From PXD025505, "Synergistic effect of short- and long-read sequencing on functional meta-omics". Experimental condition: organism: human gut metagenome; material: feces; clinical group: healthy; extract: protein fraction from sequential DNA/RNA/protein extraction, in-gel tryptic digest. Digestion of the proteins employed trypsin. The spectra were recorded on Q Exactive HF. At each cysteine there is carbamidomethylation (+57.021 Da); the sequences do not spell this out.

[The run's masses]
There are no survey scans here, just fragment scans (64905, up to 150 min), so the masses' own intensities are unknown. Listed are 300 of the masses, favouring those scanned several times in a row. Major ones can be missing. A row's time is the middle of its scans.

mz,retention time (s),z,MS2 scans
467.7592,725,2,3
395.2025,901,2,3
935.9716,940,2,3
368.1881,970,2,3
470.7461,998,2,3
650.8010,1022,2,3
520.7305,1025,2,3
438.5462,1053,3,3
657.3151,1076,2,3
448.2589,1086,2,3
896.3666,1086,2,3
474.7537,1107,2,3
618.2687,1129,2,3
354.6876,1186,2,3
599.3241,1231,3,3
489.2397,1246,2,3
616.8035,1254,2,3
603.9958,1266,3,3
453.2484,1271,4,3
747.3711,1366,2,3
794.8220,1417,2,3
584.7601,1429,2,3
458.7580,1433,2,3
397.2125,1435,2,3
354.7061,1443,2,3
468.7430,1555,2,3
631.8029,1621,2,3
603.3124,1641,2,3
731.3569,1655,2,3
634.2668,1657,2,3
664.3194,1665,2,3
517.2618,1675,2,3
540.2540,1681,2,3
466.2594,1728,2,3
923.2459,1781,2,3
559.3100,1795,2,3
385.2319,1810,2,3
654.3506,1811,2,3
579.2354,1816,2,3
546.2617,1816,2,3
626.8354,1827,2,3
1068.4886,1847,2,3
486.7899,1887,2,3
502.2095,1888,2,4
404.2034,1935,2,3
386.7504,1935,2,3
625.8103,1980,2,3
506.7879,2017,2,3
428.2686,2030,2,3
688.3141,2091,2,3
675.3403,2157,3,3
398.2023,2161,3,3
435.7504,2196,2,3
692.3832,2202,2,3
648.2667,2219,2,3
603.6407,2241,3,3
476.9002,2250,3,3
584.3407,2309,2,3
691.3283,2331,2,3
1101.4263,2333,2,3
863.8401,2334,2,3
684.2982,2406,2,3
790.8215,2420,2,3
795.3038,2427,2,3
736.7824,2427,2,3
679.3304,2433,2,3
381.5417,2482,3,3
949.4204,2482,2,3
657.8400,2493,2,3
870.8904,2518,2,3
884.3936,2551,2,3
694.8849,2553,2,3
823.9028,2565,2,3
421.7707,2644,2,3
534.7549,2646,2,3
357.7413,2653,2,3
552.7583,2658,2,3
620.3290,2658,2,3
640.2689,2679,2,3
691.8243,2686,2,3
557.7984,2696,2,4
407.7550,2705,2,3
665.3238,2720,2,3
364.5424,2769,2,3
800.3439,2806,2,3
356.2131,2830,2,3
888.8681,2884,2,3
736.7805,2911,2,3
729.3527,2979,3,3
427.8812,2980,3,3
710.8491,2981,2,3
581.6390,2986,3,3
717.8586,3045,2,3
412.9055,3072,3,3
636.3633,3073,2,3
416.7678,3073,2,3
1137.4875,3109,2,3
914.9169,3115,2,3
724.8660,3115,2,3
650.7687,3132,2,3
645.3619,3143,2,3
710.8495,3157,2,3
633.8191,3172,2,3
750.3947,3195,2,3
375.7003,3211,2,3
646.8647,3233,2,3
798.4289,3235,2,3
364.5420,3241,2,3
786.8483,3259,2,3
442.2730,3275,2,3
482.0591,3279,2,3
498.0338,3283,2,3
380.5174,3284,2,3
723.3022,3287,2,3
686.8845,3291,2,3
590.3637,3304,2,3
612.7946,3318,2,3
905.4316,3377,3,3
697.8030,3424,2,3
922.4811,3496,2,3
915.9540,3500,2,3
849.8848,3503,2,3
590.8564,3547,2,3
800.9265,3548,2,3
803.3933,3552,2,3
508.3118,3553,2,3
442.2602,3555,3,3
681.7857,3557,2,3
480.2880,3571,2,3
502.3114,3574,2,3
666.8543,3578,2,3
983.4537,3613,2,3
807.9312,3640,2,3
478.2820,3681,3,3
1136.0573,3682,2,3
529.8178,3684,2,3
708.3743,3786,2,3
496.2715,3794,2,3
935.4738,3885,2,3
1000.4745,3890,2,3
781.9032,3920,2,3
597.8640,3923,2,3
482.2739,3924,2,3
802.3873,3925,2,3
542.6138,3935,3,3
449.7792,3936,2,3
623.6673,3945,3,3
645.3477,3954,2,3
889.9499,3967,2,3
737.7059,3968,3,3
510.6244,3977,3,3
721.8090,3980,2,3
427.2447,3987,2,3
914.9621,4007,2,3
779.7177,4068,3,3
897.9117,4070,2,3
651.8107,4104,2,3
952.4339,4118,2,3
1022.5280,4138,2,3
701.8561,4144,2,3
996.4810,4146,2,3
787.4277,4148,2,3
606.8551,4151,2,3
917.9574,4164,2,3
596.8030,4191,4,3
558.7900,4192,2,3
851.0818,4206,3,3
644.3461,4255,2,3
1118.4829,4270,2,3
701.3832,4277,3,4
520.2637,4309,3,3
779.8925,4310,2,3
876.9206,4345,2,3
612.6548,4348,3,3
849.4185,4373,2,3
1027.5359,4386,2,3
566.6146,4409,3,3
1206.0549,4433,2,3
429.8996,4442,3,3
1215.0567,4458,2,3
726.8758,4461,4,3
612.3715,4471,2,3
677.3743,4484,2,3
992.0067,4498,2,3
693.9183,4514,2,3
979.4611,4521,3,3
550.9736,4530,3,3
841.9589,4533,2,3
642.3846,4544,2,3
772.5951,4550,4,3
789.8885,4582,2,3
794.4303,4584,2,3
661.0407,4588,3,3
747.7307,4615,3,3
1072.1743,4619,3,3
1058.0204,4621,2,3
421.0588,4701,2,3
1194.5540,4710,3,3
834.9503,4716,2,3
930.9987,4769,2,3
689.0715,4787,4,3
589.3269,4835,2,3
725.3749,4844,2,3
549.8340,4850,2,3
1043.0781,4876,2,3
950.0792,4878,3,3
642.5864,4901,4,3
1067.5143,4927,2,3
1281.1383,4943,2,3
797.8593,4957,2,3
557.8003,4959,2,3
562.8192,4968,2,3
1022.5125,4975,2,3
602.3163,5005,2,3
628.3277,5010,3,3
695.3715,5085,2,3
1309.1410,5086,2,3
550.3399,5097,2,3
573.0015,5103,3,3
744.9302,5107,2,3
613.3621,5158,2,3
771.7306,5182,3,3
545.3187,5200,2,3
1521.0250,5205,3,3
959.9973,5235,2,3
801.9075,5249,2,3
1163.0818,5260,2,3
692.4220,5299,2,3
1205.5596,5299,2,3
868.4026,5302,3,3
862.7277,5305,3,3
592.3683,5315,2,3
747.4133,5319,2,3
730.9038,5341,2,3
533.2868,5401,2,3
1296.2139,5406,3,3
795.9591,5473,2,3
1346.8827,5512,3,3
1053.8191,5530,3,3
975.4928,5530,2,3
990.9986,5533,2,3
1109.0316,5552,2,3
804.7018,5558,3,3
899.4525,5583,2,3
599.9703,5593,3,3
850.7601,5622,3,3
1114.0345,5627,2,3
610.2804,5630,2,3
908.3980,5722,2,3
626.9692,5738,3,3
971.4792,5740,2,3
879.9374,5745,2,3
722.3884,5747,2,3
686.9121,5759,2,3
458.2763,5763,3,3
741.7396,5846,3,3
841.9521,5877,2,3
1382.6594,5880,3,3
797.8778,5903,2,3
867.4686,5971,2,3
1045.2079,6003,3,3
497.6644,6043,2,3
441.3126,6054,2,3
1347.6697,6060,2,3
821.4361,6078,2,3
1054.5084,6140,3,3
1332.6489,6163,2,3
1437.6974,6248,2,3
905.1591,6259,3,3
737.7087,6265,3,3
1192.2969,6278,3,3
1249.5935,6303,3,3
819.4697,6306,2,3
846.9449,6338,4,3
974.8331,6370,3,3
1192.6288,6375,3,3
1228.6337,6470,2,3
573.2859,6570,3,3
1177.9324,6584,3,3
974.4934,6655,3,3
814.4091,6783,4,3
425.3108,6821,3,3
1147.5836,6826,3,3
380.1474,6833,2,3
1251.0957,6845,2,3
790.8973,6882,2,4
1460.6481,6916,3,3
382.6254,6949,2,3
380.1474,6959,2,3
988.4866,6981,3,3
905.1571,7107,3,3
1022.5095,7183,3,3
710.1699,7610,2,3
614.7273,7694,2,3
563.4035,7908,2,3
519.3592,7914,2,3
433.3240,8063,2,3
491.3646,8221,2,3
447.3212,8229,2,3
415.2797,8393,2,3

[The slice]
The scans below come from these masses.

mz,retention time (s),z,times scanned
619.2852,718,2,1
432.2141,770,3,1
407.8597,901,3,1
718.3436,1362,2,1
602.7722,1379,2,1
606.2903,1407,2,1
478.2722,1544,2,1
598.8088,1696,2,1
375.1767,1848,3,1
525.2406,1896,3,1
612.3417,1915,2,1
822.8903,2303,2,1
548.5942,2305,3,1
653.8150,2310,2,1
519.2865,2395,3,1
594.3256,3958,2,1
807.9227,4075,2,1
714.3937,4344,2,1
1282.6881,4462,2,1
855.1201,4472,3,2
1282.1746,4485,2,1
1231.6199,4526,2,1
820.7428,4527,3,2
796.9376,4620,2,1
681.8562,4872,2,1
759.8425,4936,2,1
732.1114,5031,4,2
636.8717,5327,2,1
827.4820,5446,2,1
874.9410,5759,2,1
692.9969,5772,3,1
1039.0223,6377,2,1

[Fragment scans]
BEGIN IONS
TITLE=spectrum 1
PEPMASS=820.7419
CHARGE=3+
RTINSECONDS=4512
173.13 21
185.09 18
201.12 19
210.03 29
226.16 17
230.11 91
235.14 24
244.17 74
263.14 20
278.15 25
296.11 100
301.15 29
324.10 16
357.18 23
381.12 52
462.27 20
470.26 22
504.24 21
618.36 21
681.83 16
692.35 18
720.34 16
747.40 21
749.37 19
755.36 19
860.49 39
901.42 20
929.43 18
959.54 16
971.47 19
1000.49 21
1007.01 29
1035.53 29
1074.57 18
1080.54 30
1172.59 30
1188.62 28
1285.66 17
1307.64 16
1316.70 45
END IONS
Interpretation: TGAAFADYGAHLIHGAANAMYLPK
Confidence: 60%
Runners-up: TGAAFADYGAHIIHGAANAMYLPK, probability 30%
Fragment assignments for the leading candidate: 244.17 = y2; 1035.53 = y10; 1172.59 = y11; 1285.66 = y12; 1007.01 = y19^2+; 1080.54 = y20^2+; 230.11 = b3; 301.15 = b4; 226.16 = y2-H2O

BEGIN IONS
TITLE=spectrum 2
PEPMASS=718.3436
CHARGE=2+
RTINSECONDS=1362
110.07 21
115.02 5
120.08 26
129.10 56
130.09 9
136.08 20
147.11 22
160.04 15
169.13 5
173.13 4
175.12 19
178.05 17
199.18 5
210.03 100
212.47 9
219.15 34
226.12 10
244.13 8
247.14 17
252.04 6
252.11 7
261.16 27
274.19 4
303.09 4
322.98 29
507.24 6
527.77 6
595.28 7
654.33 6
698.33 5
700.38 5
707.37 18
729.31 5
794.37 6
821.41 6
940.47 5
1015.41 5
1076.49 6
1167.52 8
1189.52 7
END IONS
Interpretation: FVACHNPSYVNK
Confidence: 90%
Runners-up: nothing close
Fragment assignments: 147.11 = y1; 261.16 = y2; 707.37 = y6; 821.41 = y7; 595.28 = y10^2+; 247.14 = b2; 729.31 = b6; 129.10 = y1-H2O; 130.09 = y1-NH3; 244.13 = y2-NH3; 940.47 = y8-H2O; 219.15 = a2; 252.11 = internal HN; 110.07 = imm(H); 120.08 = imm(F); 136.08 = imm(Y)

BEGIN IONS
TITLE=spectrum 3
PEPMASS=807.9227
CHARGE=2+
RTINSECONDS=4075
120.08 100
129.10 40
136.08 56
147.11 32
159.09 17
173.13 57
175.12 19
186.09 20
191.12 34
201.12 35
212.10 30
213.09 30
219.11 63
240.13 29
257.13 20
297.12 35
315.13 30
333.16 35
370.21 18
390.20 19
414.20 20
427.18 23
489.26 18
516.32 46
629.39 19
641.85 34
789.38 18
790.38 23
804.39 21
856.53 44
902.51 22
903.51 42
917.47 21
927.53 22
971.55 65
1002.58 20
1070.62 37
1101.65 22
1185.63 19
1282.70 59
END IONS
Interpretation: FANPDVDGGLIGGAALK
Confidence: 99%
Runners-up: nothing close
Fragment assignments: 147.11 = y1; 516.32 = y6; 629.39 = y7; 856.53 = y10; 971.55 = y11; 1070.62 = y12; 1185.63 = y13; 1282.70 = y14; 641.85 = y14^2+; 219.11 = b2; 333.16 = b3; 129.10 = y1-H2O; 191.12 = a2; 186.09 = internal AN; 212.10 = internal NP; 213.09 = internal PD; 257.13 = internal GGAA; 427.18 = internal PDVD; 120.08 = imm(F)

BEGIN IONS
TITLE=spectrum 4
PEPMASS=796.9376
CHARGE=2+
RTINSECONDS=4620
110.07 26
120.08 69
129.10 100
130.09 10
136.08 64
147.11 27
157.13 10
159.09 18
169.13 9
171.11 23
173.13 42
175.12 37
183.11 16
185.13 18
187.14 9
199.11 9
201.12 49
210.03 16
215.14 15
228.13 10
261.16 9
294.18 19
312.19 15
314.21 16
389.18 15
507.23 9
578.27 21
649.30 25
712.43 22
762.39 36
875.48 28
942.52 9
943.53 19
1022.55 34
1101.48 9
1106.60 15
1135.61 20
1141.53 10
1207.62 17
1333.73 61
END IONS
Interpretation: MKPTLFLLAAGMGSR
Confidence: 98%
Runners-up: nothing close
Fragment assignments: 175.12 = y1; 507.23 = y5; 578.27 = y6; 649.30 = y7; 762.39 = y8; 875.48 = y9; 1022.55 = y10; 1135.61 = y11; 1333.73 = y13; 294.18 = internal PTL-H2O; 312.19 = internal PTL; 120.08 = imm(F)

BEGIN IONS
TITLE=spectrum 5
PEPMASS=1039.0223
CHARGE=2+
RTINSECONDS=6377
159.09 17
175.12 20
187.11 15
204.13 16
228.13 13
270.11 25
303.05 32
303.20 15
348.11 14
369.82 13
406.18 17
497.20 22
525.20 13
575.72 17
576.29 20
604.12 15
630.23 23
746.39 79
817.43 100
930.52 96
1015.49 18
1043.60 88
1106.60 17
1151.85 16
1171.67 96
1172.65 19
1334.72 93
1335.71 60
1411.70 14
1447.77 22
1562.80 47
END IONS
Interpretation: SPDGSADLYQLIAGLAVACR
Confidence: 50%
Runners-up: SPDGSADLYQLLAGLAVACR, probability 50%
Fragment assignments for the leading candidate: 175.12 = y1; 406.18 = y3; 576.29 = y5; 746.39 = y7; 817.43 = y8; 930.52 = y9; 1043.60 = y10; 1171.67 = y11; 1334.72 = y12; 630.23 = b7; 497.20 = b6-H2O; 270.11 = internal PDG

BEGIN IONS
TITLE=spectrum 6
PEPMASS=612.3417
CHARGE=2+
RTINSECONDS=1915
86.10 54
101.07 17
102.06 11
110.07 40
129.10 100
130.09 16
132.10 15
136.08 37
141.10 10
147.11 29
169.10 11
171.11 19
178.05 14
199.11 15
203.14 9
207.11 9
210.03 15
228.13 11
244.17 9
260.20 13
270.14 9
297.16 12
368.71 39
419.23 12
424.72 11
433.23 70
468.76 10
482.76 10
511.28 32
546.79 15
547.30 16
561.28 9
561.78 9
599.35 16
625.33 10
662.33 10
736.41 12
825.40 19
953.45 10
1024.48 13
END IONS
Interpretation: KTNAALHEVGAL
Confidence: 99%
Runners-up: nothing close
Fragment assignments: 132.10 = y1; 203.14 = y2; 625.33 = y6; 599.35 = b6; 736.41 = b7; 368.71 = b7^2+; 433.23 = b8^2+; 482.76 = b9^2+; 511.28 = b10^2+; 546.79 = b11^2+; 424.72 = b8-NH3^2+; 228.13 = internal VGA; 86.10 = imm(L/I); 102.06 = imm(E); 110.07 = imm(H)
Probable second peptide in the scan: TPAQYDASELK (2+, m/z 611.80): 147.11 = y1; 199.11 = b2; 260.20 = y2; 270.14 = b3; 662.33 = y6; 825.40 = y7; 953.45 = y8

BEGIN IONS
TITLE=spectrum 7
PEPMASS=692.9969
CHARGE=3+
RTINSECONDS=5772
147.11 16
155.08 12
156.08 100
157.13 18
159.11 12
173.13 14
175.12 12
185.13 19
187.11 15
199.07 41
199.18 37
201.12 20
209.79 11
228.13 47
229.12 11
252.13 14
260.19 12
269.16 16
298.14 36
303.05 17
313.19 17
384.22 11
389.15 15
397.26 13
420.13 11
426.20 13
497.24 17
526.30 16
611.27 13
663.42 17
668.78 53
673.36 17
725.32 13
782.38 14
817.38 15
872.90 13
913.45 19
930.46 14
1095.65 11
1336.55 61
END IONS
Interpretation: ESVQALIDCMQEFEKLH
Confidence: 99%
Runners-up: nothing close
Fragment assignments: 156.08 = y1; 269.16 = y2; 397.26 = y3; 526.30 = y4; 673.36 = y5; 930.46 = y7; 611.27 = y9^2+; 1336.55 = y10; 668.78 = y10^2+; 725.32 = y11^2+; 817.38 = y13^2+; 913.45 = y7-NH3; 872.90 = y14-NH3^2+; 199.07 = b2-H2O; 298.14 = b3-H2O; 426.20 = b4-H2O; 497.24 = b5-H2O; 157.13 = internal AL-CO; 159.11 = internal SV-CO; 185.13 = internal AL; 187.11 = internal SV; 201.12 = internal ID-CO; 228.13 = internal VQ; 229.12 = internal ID; 389.15 = internal IDC; 420.13 = internal CMQ

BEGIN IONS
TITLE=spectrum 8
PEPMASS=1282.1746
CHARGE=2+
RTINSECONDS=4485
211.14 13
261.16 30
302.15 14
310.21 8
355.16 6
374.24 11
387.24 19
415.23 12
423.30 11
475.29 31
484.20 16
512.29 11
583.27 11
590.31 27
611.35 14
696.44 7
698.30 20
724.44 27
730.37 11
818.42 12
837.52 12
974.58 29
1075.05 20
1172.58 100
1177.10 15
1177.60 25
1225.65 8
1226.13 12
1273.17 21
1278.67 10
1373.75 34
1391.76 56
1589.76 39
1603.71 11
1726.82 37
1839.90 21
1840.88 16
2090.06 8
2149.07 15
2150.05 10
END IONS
Interpretation: LPGFPIVLHGSSSVPQEEVDTINK
Confidence: 99%
Runners-up: nothing close
Fragment assignments: 261.16 = y2; 374.24 = y3; 475.29 = y4; 590.31 = y5; 818.42 = y7; 1172.58 = y10; 1589.76 = y15; 1726.82 = y16; 1839.90 = y17; 1075.05 = y20^2+; 1177.10 = y22^2+; 211.14 = b2; 415.23 = b4; 512.29 = b5; 724.44 = b7; 837.52 = b8; 974.58 = b9; 1391.76 = b14; 1373.75 = b14-H2O; 696.44 = a7; 1273.17 = precursor-H2O^2+; 302.15 = internal PGF; 310.21 = internal PIV; 355.16 = internal PQE; 423.30 = internal PIVL; 484.20 = internal PQEE; 583.27 = internal PQEEV; 611.35 = internal PGFPIV; 698.30 = internal PQEEVD; 1177.60 = y22^2+ isotope

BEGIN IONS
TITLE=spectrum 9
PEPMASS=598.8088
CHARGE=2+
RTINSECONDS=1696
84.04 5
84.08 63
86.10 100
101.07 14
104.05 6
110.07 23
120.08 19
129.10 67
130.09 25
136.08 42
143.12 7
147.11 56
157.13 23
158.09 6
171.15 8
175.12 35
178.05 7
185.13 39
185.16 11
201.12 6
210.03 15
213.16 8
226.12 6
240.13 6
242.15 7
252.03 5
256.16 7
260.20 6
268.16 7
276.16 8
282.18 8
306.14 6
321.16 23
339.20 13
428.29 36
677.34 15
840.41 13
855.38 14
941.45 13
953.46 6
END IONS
Interpretation: LAATYADATTAK
Confidence: 90%
Runners-up: nothing close
Fragment assignments: 147.11 = y1; 677.34 = y7; 840.41 = y8; 941.45 = y9; 185.13 = b2; 256.16 = b3; 129.10 = y1-H2O; 130.09 = y1-NH3; 201.12 = y2-NH3; 339.20 = b4-H2O; 157.13 = a2; 84.08 = imm(K-NH3); 86.10 = imm(L/I); 136.08 = imm(Y)

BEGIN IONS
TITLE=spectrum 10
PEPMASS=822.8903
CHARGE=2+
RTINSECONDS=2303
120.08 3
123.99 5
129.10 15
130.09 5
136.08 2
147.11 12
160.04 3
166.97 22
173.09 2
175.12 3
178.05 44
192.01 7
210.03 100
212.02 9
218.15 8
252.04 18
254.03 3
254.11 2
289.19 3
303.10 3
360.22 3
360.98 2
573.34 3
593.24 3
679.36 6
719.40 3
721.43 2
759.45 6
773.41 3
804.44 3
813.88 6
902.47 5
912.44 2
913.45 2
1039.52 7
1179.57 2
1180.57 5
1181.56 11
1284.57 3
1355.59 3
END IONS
Interpretation: EAAADFHEAENVAAAK isolated at M+1
Confidence: 99%
Runners-up: nothing close
Fragment assignments: 147.11 = y1; 218.15 = y2; 289.19 = y3; 360.22 = y4; 573.34 = y6; 773.41 = y8; 902.47 = y9; 1039.52 = y10; 593.24 = b11^2+; 1284.57 = b12; 1355.59 = b13; 129.10 = y1-H2O; 130.09 = y1-NH3; 254.11 = b3-H2O; 173.09 = a2; 813.88 = precursor-NH3^2+; 120.08 = imm(F)

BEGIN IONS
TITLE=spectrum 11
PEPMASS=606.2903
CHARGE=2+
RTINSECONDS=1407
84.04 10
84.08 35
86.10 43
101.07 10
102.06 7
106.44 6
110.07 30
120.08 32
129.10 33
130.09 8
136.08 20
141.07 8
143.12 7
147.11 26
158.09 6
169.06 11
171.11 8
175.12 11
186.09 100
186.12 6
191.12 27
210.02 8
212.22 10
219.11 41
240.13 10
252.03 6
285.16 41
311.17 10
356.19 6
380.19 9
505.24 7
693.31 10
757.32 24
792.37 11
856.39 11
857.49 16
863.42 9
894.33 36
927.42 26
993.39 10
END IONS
Interpretation: ANVAVYNM(ox)EGK
Confidence: 99%
Runners-up: nothing close
Fragment assignments: 147.11 = y1; 757.32 = y6; 856.39 = y7; 927.42 = y8; 186.09 = b2; 285.16 = b3; 356.19 = b4; 129.10 = y1-H2O; 130.09 = y1-NH3; 186.12 = y2-H2O; 693.31 = y6-CH4SO; 505.24 = y9-NH3^2+; 169.06 = b2-NH3; 158.09 = a2; 84.04 = imm(E-H2O); 84.08 = imm(K-NH3); 102.06 = imm(E); 136.08 = imm(Y)

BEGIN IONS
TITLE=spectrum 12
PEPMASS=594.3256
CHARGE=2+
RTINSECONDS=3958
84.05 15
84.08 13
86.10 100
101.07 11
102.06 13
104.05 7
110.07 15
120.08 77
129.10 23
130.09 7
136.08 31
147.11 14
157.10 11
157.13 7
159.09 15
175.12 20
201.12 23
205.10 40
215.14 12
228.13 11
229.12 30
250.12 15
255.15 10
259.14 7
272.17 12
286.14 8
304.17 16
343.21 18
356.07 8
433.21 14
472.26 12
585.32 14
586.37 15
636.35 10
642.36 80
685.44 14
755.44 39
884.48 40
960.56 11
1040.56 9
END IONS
Interpretation: FGVEIGLEAPR
Confidence: 99%
Runners-up: nothing close
Fragment assignments: 175.12 = y1; 272.17 = y2; 343.21 = y3; 472.26 = y4; 642.36 = y6; 755.44 = y7; 884.48 = y8; 205.10 = b2; 304.17 = b3; 433.21 = b4; 255.15 = y2-NH3; 129.10 = internal GV-CO; 157.10 = internal GV; 201.12 = internal VE-CO; 229.12 = internal VE; 286.14 = internal GVE; 84.05 = imm(E-H2O); 86.10 = imm(L/I); 102.06 = imm(E); 120.08 = imm(F)

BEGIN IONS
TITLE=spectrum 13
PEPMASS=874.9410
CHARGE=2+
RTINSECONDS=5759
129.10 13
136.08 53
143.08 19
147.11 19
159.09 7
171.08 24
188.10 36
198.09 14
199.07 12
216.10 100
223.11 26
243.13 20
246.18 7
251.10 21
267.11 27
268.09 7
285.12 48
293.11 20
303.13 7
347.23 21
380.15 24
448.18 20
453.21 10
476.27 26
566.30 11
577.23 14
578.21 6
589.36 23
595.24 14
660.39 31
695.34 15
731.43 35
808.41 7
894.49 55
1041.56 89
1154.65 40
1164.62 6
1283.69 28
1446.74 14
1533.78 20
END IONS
Interpretation: NTSYEIFYAALETVK
Confidence: 99%
Runners-up: nothing close
Fragment assignments: 147.11 = y1; 246.18 = y2; 347.23 = y3; 476.27 = y4; 589.36 = y5; 660.39 = y6; 731.43 = y7; 894.49 = y8; 1041.56 = y9; 1154.65 = y10; 1283.69 = y11; 1446.74 = y12; 1533.78 = y13; 216.10 = b2; 303.13 = b3; 595.24 = b5; 129.10 = y1-H2O; 198.09 = b2-H2O; 199.07 = b2-NH3; 285.12 = b3-H2O; 448.18 = b4-H2O; 577.23 = b5-H2O; 578.21 = b5-NH3; 188.10 = a2; 143.08 = internal AA; 223.11 = internal SY-CO; 243.13 = internal EI; 251.10 = internal SY; 293.11 = internal YE; 380.15 = internal SYE; 453.21 = internal FYAA; 136.08 = imm(Y)

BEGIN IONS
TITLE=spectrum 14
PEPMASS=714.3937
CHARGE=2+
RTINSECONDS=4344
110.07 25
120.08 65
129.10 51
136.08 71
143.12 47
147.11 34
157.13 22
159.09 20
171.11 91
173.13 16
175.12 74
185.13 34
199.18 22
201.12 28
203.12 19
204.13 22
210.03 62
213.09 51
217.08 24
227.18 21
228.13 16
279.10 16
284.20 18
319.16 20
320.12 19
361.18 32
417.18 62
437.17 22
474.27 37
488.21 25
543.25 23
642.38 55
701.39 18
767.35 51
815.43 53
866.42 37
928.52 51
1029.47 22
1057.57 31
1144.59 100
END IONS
Interpretation: VAISELNNIIADR
Confidence: 99%
Runners-up: nothing close
Fragment assignments: 175.12 = y1; 361.18 = y3; 474.27 = y4; 701.39 = y6; 815.43 = y7; 928.52 = y8; 1057.57 = y9; 1144.59 = y10; 171.11 = b2; 284.20 = b3; 143.12 = a2

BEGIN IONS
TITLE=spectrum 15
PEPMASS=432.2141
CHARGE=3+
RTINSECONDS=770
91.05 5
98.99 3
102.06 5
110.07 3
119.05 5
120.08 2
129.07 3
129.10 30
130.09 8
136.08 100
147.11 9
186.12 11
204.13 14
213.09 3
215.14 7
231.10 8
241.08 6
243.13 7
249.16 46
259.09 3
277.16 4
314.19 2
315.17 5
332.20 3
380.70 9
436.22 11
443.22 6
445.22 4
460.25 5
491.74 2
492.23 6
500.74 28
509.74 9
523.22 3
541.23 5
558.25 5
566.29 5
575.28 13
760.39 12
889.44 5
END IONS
Interpretation: YIEEGKDQQGK
Confidence: 99%
Runners-up: nothing close
Fragment assignments: 147.11 = y1; 204.13 = y2; 332.20 = y3; 460.25 = y4; 575.28 = y5; 760.39 = y7; 380.70 = y7^2+; 889.44 = y8; 445.22 = y8^2+; 509.74 = y9^2+; 566.29 = y10^2+; 277.16 = b2; 129.10 = y1-H2O; 130.09 = y1-NH3; 186.12 = y2-H2O; 314.19 = y3-H2O; 315.17 = y3-NH3; 443.22 = y4-NH3; 558.25 = y5-NH3; 436.22 = y8-H2O^2+; 500.74 = y9-H2O^2+; 249.16 = a2; 215.14 = internal IE-CO; 231.10 = internal EE-CO; 241.08 = internal EE-H2O; 243.13 = internal IE; 259.09 = internal EE; 102.06 = imm(E); 136.08 = imm(Y)

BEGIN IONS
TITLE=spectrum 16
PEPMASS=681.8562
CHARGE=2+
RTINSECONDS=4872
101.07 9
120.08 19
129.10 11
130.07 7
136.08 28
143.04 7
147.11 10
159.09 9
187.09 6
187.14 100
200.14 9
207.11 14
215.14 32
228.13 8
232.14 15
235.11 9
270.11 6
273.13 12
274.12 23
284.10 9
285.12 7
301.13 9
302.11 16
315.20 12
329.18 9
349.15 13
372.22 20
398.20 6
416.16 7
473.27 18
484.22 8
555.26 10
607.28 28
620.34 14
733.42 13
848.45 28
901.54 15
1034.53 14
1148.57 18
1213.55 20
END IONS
Interpretation: TLNWDLFTGPAK
Confidence: 99%
Runners-up: nothing close
Fragment assignments: 147.11 = y1; 315.20 = y3; 372.22 = y4; 473.27 = y5; 620.34 = y6; 733.42 = y7; 848.45 = y8; 1034.53 = y9; 1148.57 = y10; 215.14 = b2; 329.18 = b3; 129.10 = y1-H2O; 200.14 = y2-H2O; 187.14 = a2; 228.13 = internal LN; 273.13 = internal NW-CO; 274.12 = internal WD-CO; 301.13 = internal NW; 302.11 = internal WD; 416.16 = internal NWD; 120.08 = imm(F); 159.09 = imm(W)

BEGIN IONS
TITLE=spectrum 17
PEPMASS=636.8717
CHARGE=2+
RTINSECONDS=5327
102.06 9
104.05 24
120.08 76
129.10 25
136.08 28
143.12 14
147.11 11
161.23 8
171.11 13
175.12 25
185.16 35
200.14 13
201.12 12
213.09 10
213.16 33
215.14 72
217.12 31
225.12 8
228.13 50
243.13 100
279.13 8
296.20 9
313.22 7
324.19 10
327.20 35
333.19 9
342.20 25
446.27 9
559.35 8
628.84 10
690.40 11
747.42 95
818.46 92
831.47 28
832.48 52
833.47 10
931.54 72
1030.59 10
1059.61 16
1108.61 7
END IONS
Interpretation: ELVLAGMLLASR
Confidence: 99%
Runners-up: nothing close
Fragment assignments: 175.12 = y1; 333.19 = y3; 446.27 = y4; 559.35 = y5; 690.40 = y6; 747.42 = y7; 818.46 = y8; 931.54 = y9; 1030.59 = y10; 243.13 = b2; 342.20 = b3; 225.12 = b2-H2O; 324.19 = b3-H2O; 102.06 = a1; 215.14 = a2; 185.16 = internal LV-CO; 213.16 = internal LV; 104.05 = imm(M)

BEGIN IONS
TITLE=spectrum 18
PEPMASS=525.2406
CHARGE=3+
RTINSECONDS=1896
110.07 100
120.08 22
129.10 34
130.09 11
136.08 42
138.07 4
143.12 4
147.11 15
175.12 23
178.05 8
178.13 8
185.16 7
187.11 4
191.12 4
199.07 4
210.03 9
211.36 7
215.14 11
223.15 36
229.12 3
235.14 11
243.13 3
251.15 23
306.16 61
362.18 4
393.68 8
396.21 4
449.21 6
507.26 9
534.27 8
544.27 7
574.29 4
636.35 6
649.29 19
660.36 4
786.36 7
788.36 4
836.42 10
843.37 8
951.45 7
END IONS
Interpretation: HIESYTGHDLDMR
Confidence: 99%
Runners-up: nothing close
Fragment assignments: 175.12 = y1; 306.16 = y2; 534.27 = y4; 649.29 = y5; 786.36 = y6; 393.68 = y6^2+; 843.37 = y7; 251.15 = b2; 788.36 = b7; 362.18 = b3-H2O; 449.21 = b4-H2O; 223.15 = a2; 215.14 = internal IE-CO; 229.12 = internal DL; 243.13 = internal IE; 110.07 = imm(H); 136.08 = imm(Y)

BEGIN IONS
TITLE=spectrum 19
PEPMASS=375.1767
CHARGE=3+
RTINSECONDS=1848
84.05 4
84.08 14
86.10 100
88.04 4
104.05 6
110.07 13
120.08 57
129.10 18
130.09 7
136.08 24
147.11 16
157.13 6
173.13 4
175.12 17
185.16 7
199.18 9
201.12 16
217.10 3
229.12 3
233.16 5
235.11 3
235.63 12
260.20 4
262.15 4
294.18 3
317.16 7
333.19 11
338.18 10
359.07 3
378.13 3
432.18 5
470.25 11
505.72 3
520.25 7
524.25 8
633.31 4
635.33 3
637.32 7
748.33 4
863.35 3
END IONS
Interpretation: LFDDYHASR
Confidence: 99%
Runners-up: nothing close
Fragment assignments: 175.12 = y1; 262.15 = y2; 333.19 = y3; 470.25 = y4; 235.63 = y4^2+; 633.31 = y5; 317.16 = y5^2+; 748.33 = y6; 863.35 = y7; 432.18 = y7^2+; 505.72 = y8^2+; 233.16 = a2; 378.13 = internal FDD; 86.10 = imm(L/I); 88.04 = imm(D); 110.07 = imm(H); 120.08 = imm(F); 136.08 = imm(Y)

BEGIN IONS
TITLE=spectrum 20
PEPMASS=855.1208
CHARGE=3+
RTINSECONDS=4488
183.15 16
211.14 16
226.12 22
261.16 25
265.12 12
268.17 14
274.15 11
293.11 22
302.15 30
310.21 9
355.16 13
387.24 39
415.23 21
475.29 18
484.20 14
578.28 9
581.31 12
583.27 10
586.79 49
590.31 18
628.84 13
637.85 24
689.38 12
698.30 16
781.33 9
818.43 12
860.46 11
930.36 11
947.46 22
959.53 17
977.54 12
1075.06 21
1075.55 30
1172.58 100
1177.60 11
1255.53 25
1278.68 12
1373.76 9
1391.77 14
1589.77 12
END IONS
The same neutral mass as scan 8, at another charge and at about the same time. Shared peaks include scan 8's b14, y2, y4, y5, y7, y10, y15 and y20^2+.
Interpretation: LPGFPIVLHGSSSVPQEEVDTINK
Confidence: 90%
Runners-up: nothing close
Fragment assignments: 261.16 = y2; 475.29 = y4; 590.31 = y5; 689.38 = y6; 818.43 = y7; 947.46 = y8; 1172.58 = y10; 586.79 = y10^2+; 1589.77 = y15; 1075.06 = y20^2+; 211.14 = b2; 268.17 = b3; 415.23 = b4; 1391.77 = b14; 578.28 = y10-NH3^2+; 637.85 = b13-H2O^2+; 1373.76 = b14-H2O; 183.15 = a2; 387.24 = a4; 226.12 = internal PQ; 302.15 = internal PGF; 310.21 = internal PIV; 355.16 = internal PQE; 484.20 = internal PQEE; 583.27 = internal PQEEV; 698.30 = internal PQEEVD

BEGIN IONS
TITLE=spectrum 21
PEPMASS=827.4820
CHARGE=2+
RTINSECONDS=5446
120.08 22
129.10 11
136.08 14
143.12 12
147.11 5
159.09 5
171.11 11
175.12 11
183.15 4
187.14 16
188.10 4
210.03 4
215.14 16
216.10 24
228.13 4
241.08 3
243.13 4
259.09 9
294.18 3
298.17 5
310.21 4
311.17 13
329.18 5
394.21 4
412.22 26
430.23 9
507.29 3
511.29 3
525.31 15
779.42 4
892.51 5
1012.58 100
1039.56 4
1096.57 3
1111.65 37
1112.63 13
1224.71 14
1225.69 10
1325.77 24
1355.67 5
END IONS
Interpretation: NTLTIVPINLSALER
Confidence: 90%
Runners-up: nothing close
Fragment assignments: 175.12 = y1; 1012.58 = y9; 1111.65 = y10; 1325.77 = y12; 216.10 = b2; 329.18 = b3; 430.23 = b4; 311.17 = b3-H2O; 412.22 = b4-H2O; 525.31 = b5-H2O; 188.10 = a2; 187.14 = internal TL-CO; 215.14 = internal TL; 228.13 = internal IN; 243.13 = internal LE; 310.21 = internal IVP

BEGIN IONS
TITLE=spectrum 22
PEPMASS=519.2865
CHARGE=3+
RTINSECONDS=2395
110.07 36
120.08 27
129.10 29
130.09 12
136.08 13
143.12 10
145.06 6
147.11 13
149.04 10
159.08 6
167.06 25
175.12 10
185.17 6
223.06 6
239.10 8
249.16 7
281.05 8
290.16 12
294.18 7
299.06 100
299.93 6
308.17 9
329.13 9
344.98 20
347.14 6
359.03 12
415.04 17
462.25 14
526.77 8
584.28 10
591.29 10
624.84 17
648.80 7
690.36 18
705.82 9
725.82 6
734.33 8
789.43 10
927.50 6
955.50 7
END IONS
Interpretation: GIHPENYRPVVFK
Confidence: 90%
Runners-up: nothing close
Fragment assignments: 147.11 = y1; 294.18 = y2; 624.84 = y10^2+; 308.17 = b3; 129.10 = y1-H2O; 130.09 = y1-NH3; 290.16 = b3-H2O; 143.12 = a2; 110.07 = imm(H); 120.08 = imm(F); 136.08 = imm(Y)

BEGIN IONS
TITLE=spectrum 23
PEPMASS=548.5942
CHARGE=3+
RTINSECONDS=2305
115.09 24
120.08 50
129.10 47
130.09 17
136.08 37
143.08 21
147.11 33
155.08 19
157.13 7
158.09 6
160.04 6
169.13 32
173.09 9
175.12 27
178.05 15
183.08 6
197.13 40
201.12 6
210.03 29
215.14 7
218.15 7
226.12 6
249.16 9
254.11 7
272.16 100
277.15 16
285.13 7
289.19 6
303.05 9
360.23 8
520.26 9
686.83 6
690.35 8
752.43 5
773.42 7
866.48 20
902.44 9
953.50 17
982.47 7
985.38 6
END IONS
Interpretation: EAAADFHEAENVAAAK
Confidence: 99%
Runners-up: nothing close
Fragment assignments: 147.11 = y1; 218.15 = y2; 289.19 = y3; 360.23 = y4; 773.42 = y8; 520.26 = y10^2+; 686.83 = y13^2+; 129.10 = y1-H2O; 130.09 = y1-NH3; 201.12 = y2-NH3; 272.16 = y3-NH3; 183.08 = b2-H2O; 254.11 = b3-H2O; 173.09 = a2; 120.08 = imm(F)

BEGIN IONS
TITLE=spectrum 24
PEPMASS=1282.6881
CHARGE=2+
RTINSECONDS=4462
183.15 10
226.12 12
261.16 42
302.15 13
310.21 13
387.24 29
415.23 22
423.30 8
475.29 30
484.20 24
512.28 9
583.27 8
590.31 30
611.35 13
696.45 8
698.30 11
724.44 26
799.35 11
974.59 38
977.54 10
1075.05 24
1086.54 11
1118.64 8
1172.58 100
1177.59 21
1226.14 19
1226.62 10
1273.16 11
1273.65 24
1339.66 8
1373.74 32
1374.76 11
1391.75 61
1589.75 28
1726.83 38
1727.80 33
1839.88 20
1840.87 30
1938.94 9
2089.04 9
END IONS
Interpretation: LPGFPIVLHGSSSVPQEEVDTINK isolated at M+1
Confidence: 90%
Runners-up: nothing close
Fragment assignments: 261.16 = y2; 475.29 = y4; 590.31 = y5; 1172.58 = y10; 1589.75 = y15; 1726.83 = y16; 1839.88 = y17; 1938.94 = y18; 1075.05 = y20^2+; 415.23 = b4; 512.28 = b5; 724.44 = b7; 974.59 = b9; 1118.64 = b11; 1391.75 = b14; 2089.04 = b20; 1373.74 = b14-H2O; 1086.54 = b21-H2O^2+; 183.15 = a2; 387.24 = a4; 696.45 = a7; 1273.16 = precursor-H2O^2+; 1273.65 = precursor-NH3^2+; 226.12 = internal PQ; 302.15 = internal PGF; 310.21 = internal PIV; 423.30 = internal PIVL; 484.20 = internal PQEE; 583.27 = internal PQEEV; 611.35 = internal PGFPIV; 698.30 = internal PQEEVD

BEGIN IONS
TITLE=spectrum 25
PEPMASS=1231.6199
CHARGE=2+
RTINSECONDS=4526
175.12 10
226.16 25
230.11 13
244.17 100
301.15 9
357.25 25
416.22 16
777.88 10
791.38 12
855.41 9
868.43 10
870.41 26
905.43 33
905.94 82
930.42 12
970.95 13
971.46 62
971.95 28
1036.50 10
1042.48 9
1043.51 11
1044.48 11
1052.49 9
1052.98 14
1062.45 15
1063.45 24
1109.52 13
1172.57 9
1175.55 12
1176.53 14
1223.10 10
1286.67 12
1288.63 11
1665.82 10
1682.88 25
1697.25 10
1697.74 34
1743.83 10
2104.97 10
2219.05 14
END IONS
Interpretation: TGAAFADYGAHIIHGAANAMYLPK isolated at M+2
Confidence: 35%
Runners-up: TGAAFADYGAHLIHGAANAMYLPK isolated at M+2, probability 35%; TGAAFADYGAHIIHGAAN(deam)AMYLPK isolated at M+1, probability 20%
Fragment assignments for the leading candidate: 244.17 = y2; 357.25 = y3; 1172.57 = y11; 971.46 = y18^2+; 230.11 = b3; 301.15 = b4; 1062.45 = b11; 1175.55 = b12; 1288.63 = b13; 905.43 = b19^2+; 970.95 = b20^2+; 1052.49 = b21^2+; 226.16 = y2-H2O; 905.94 = b19^2+ isotope; 1063.45 = b11 isotope

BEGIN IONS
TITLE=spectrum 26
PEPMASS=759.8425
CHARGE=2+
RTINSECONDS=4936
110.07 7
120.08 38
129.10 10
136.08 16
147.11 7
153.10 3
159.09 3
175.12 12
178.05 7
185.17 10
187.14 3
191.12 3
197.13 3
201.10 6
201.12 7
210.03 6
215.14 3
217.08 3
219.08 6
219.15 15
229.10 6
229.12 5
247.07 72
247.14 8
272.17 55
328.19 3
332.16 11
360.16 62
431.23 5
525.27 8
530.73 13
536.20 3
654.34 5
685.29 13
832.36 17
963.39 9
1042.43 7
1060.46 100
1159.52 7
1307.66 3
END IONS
Interpretation: MDIVPMFCGSSFK
Confidence: 99%
Runners-up: nothing close
Fragment assignments: 147.11 = y1; 525.27 = y5; 685.29 = y6; 832.36 = y7; 1060.46 = y9; 530.73 = y9^2+; 1159.52 = y10; 247.07 = b2; 360.16 = b3; 129.10 = y1-H2O; 219.08 = a2; 332.16 = a3; 197.13 = internal VP; 201.10 = internal PM-CO; 201.12 = internal DI-CO; 229.10 = internal PM; 229.12 = internal DI; 328.19 = internal DIV; 536.20 = internal PMFC; 120.08 = imm(F)

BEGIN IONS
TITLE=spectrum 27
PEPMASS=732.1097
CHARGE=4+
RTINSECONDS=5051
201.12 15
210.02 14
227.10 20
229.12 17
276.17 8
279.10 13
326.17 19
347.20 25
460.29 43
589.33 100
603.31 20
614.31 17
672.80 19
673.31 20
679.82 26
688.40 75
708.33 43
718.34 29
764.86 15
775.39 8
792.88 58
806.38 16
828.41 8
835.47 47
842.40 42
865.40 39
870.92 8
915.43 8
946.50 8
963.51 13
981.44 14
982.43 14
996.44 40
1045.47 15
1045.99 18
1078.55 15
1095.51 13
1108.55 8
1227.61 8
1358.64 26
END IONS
Interpretation: TPSPISHLHEQMPEVYDQFVEIATR isolated at M+1
Confidence: 99%
Runners-up: nothing close
Fragment assignments: 276.17 = y2; 347.20 = y3; 460.29 = y4; 589.33 = y5; 688.40 = y6; 835.47 = y7; 963.51 = y8; 1078.55 = y9; 1227.61 = b11; 614.31 = b11^2+; 1358.64 = b12; 679.82 = b12^2+; 792.88 = b14^2+; 842.40 = b15^2+; 981.44 = b17^2+; 1045.47 = b18^2+; 946.50 = y8-NH3; 775.39 = y13-NH3^2+; 915.43 = b16-NH3^2+; 201.12 = internal IS; 227.10 = internal PE; 229.12 = internal EV; 279.10 = internal YD; 326.17 = internal PEV

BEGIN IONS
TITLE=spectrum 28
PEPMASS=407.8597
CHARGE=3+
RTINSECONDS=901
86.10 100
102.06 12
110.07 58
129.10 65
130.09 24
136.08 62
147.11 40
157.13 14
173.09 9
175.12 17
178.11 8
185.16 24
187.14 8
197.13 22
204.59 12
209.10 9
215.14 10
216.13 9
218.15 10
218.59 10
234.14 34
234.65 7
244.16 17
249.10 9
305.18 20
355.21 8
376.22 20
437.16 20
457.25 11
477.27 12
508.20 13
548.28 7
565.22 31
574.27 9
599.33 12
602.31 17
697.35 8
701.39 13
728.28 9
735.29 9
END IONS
Interpretation: QGMHAGYTAASK
Confidence: 99%
Runners-up: nothing close
Fragment assignments: 147.11 = y1; 234.14 = y2; 305.18 = y3; 376.22 = y4; 477.27 = y5; 697.35 = y7; 129.10 = y1-H2O; 130.09 = y1-NH3; 216.13 = y2-H2O; 437.16 = b4-NH3; 218.59 = b4-H2O^2+; 508.20 = b5-NH3; 565.22 = b6-NH3; 728.28 = b7-NH3; 173.09 = internal TA; 209.10 = internal HA; 110.07 = imm(H); 136.08 = imm(Y)

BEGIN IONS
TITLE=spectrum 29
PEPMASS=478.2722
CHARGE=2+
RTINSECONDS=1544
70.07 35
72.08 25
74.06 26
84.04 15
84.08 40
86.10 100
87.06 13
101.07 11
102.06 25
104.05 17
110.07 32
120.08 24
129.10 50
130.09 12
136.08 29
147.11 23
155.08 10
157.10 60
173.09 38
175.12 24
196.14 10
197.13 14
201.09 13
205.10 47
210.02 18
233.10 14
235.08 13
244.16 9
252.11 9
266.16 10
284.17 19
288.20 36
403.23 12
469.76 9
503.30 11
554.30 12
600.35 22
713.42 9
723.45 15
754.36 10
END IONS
Interpretation: TMNIIVHK
Confidence: 90%
Runners-up: nothing close
Fragment assignments: 147.11 = y1; 284.17 = y2; 723.45 = y6; 233.10 = b2; 129.10 = y1-H2O; 130.09 = y1-NH3; 266.16 = y2-H2O; 74.06 = a1; 205.10 = a2; 469.76 = precursor-NH3^2+; 72.08 = imm(V); 84.08 = imm(K-NH3); 86.10 = imm(L/I); 87.06 = imm(N); 104.05 = imm(M); 110.07 = imm(H)

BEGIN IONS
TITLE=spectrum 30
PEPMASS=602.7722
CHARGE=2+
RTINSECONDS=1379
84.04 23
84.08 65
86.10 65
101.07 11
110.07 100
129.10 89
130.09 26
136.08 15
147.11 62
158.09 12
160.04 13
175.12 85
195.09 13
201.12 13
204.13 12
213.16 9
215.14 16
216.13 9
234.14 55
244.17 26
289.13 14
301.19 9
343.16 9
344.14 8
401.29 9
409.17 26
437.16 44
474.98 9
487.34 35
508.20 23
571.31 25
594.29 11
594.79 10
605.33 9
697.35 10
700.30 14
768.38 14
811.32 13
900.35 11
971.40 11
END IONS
Against scan 28, this peptide measures about 17.03 Da lighter. Shared peaks include scan 28's y1, y2 and y7.
Interpretation: (pyro)-QGMHAGYTAASK
Confidence: 90%
Runners-up: nothing close
Fragment assignments: 147.11 = y1; 234.14 = y2; 697.35 = y7; 768.38 = y8; 437.16 = b4; 508.20 = b5; 900.35 = b9; 971.40 = b10; 129.10 = y1-H2O; 130.09 = y1-NH3; 216.13 = y2-H2O; 811.32 = b8-H2O; 84.04 = a1; 409.17 = a4; 84.08 = imm(K-NH3); 101.07 = imm(Q); 110.07 = imm(H); 136.08 = imm(Y)

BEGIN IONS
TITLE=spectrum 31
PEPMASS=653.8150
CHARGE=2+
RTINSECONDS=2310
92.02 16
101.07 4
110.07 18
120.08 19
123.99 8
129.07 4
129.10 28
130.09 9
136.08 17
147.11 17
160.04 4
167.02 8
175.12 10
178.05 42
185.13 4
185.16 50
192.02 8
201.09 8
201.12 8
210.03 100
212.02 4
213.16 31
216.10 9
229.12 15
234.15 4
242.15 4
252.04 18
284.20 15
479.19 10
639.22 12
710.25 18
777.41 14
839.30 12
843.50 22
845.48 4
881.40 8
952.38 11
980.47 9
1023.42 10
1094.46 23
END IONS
Interpretation: LVAALEACGCDK
Confidence: 90%
Runners-up: nothing close
Fragment assignments: 147.11 = y1; 479.19 = y4; 639.22 = y5; 710.25 = y6; 839.30 = y7; 952.38 = y8; 1023.42 = y9; 1094.46 = y10; 213.16 = b2; 284.20 = b3; 129.10 = y1-H2O; 130.09 = y1-NH3; 185.16 = a2; 242.15 = internal VAA

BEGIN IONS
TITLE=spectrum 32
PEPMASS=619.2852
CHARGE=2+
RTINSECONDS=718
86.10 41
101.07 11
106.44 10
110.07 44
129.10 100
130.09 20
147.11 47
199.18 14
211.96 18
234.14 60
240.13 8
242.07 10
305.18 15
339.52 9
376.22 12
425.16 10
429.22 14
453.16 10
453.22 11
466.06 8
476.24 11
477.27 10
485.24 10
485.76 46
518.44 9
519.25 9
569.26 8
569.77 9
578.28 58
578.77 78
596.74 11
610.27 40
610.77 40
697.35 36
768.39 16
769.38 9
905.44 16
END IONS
Relative to scan 28, the neutral mass is about 16.00 Da heavier. Shared peaks include that scan's y1, y2, y3, y4, y5 and y7.
Interpretation: QGM(ox)HAGYTAASK
Confidence: 99%
Runners-up: nothing close
Fragment assignments: 147.11 = y1; 234.14 = y2; 305.18 = y3; 376.22 = y4; 477.27 = y5; 697.35 = y7; 768.39 = y8; 905.44 = y9; 453.22 = y9^2+; 129.10 = y1-H2O; 130.09 = y1-NH3; 453.16 = b4-NH3; 101.07 = a1; 610.27 = precursor-H2O^2+; 610.77 = precursor-NH3^2+; 110.07 = imm(H)

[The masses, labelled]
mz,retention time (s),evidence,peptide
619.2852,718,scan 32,QGM(ox)HAGYTAASK
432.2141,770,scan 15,YIEEGKDQQGK
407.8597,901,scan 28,QGMHAGYTAASK
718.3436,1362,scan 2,FVACHNPSYVNK
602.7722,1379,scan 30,(pyro)-QGMHAGYTAASK
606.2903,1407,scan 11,ANVAVYNM(ox)EGK
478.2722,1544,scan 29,TMNIIVHK
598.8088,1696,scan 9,LAATYADATTAK
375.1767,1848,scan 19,LFDDYHASR
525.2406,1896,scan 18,HIESYTGHDLDMR
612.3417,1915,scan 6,KTNAALHEVGAL
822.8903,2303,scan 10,EAAADFHEAENVAAAK isolated at M+1
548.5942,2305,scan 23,EAAADFHEAENVAAAK
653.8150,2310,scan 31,LVAALEACGCDK
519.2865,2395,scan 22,GIHPENYRPVVFK
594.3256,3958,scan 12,FGVEIGLEAPR
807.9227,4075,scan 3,FANPDVDGGLIGGAALK
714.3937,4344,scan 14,VAISELNNIIADR
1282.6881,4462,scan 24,LPGFPIVLHGSSSVPQEEVDTINK isolated at M+1
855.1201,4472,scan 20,LPGFPIVLHGSSSVPQEEVDTINK
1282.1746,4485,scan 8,LPGFPIVLHGSSSVPQEEVDTINK
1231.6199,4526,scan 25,TGAAFADYGAHIIHGAANAMYLPK isolated at M+2 (I or L uncertain)
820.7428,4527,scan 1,TGAAFADYGAHLIHGAANAMYLPK (I or L uncertain)
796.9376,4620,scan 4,MKPTLFLLAAGMGSR
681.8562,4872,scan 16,TLNWDLFTGPAK
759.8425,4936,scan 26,MDIVPMFCGSSFK
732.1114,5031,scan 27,TPSPISHLHEQMPEVYDQFVEIATR isolated at M+1
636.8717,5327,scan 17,ELVLAGMLLASR
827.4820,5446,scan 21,NTLTIVPINLSALER
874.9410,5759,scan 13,NTSYEIFYAALETVK
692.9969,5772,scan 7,ESVQALIDCMQEFEKLH
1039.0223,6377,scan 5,SPDGSADLYQLIAGLAVACR (I or L uncertain)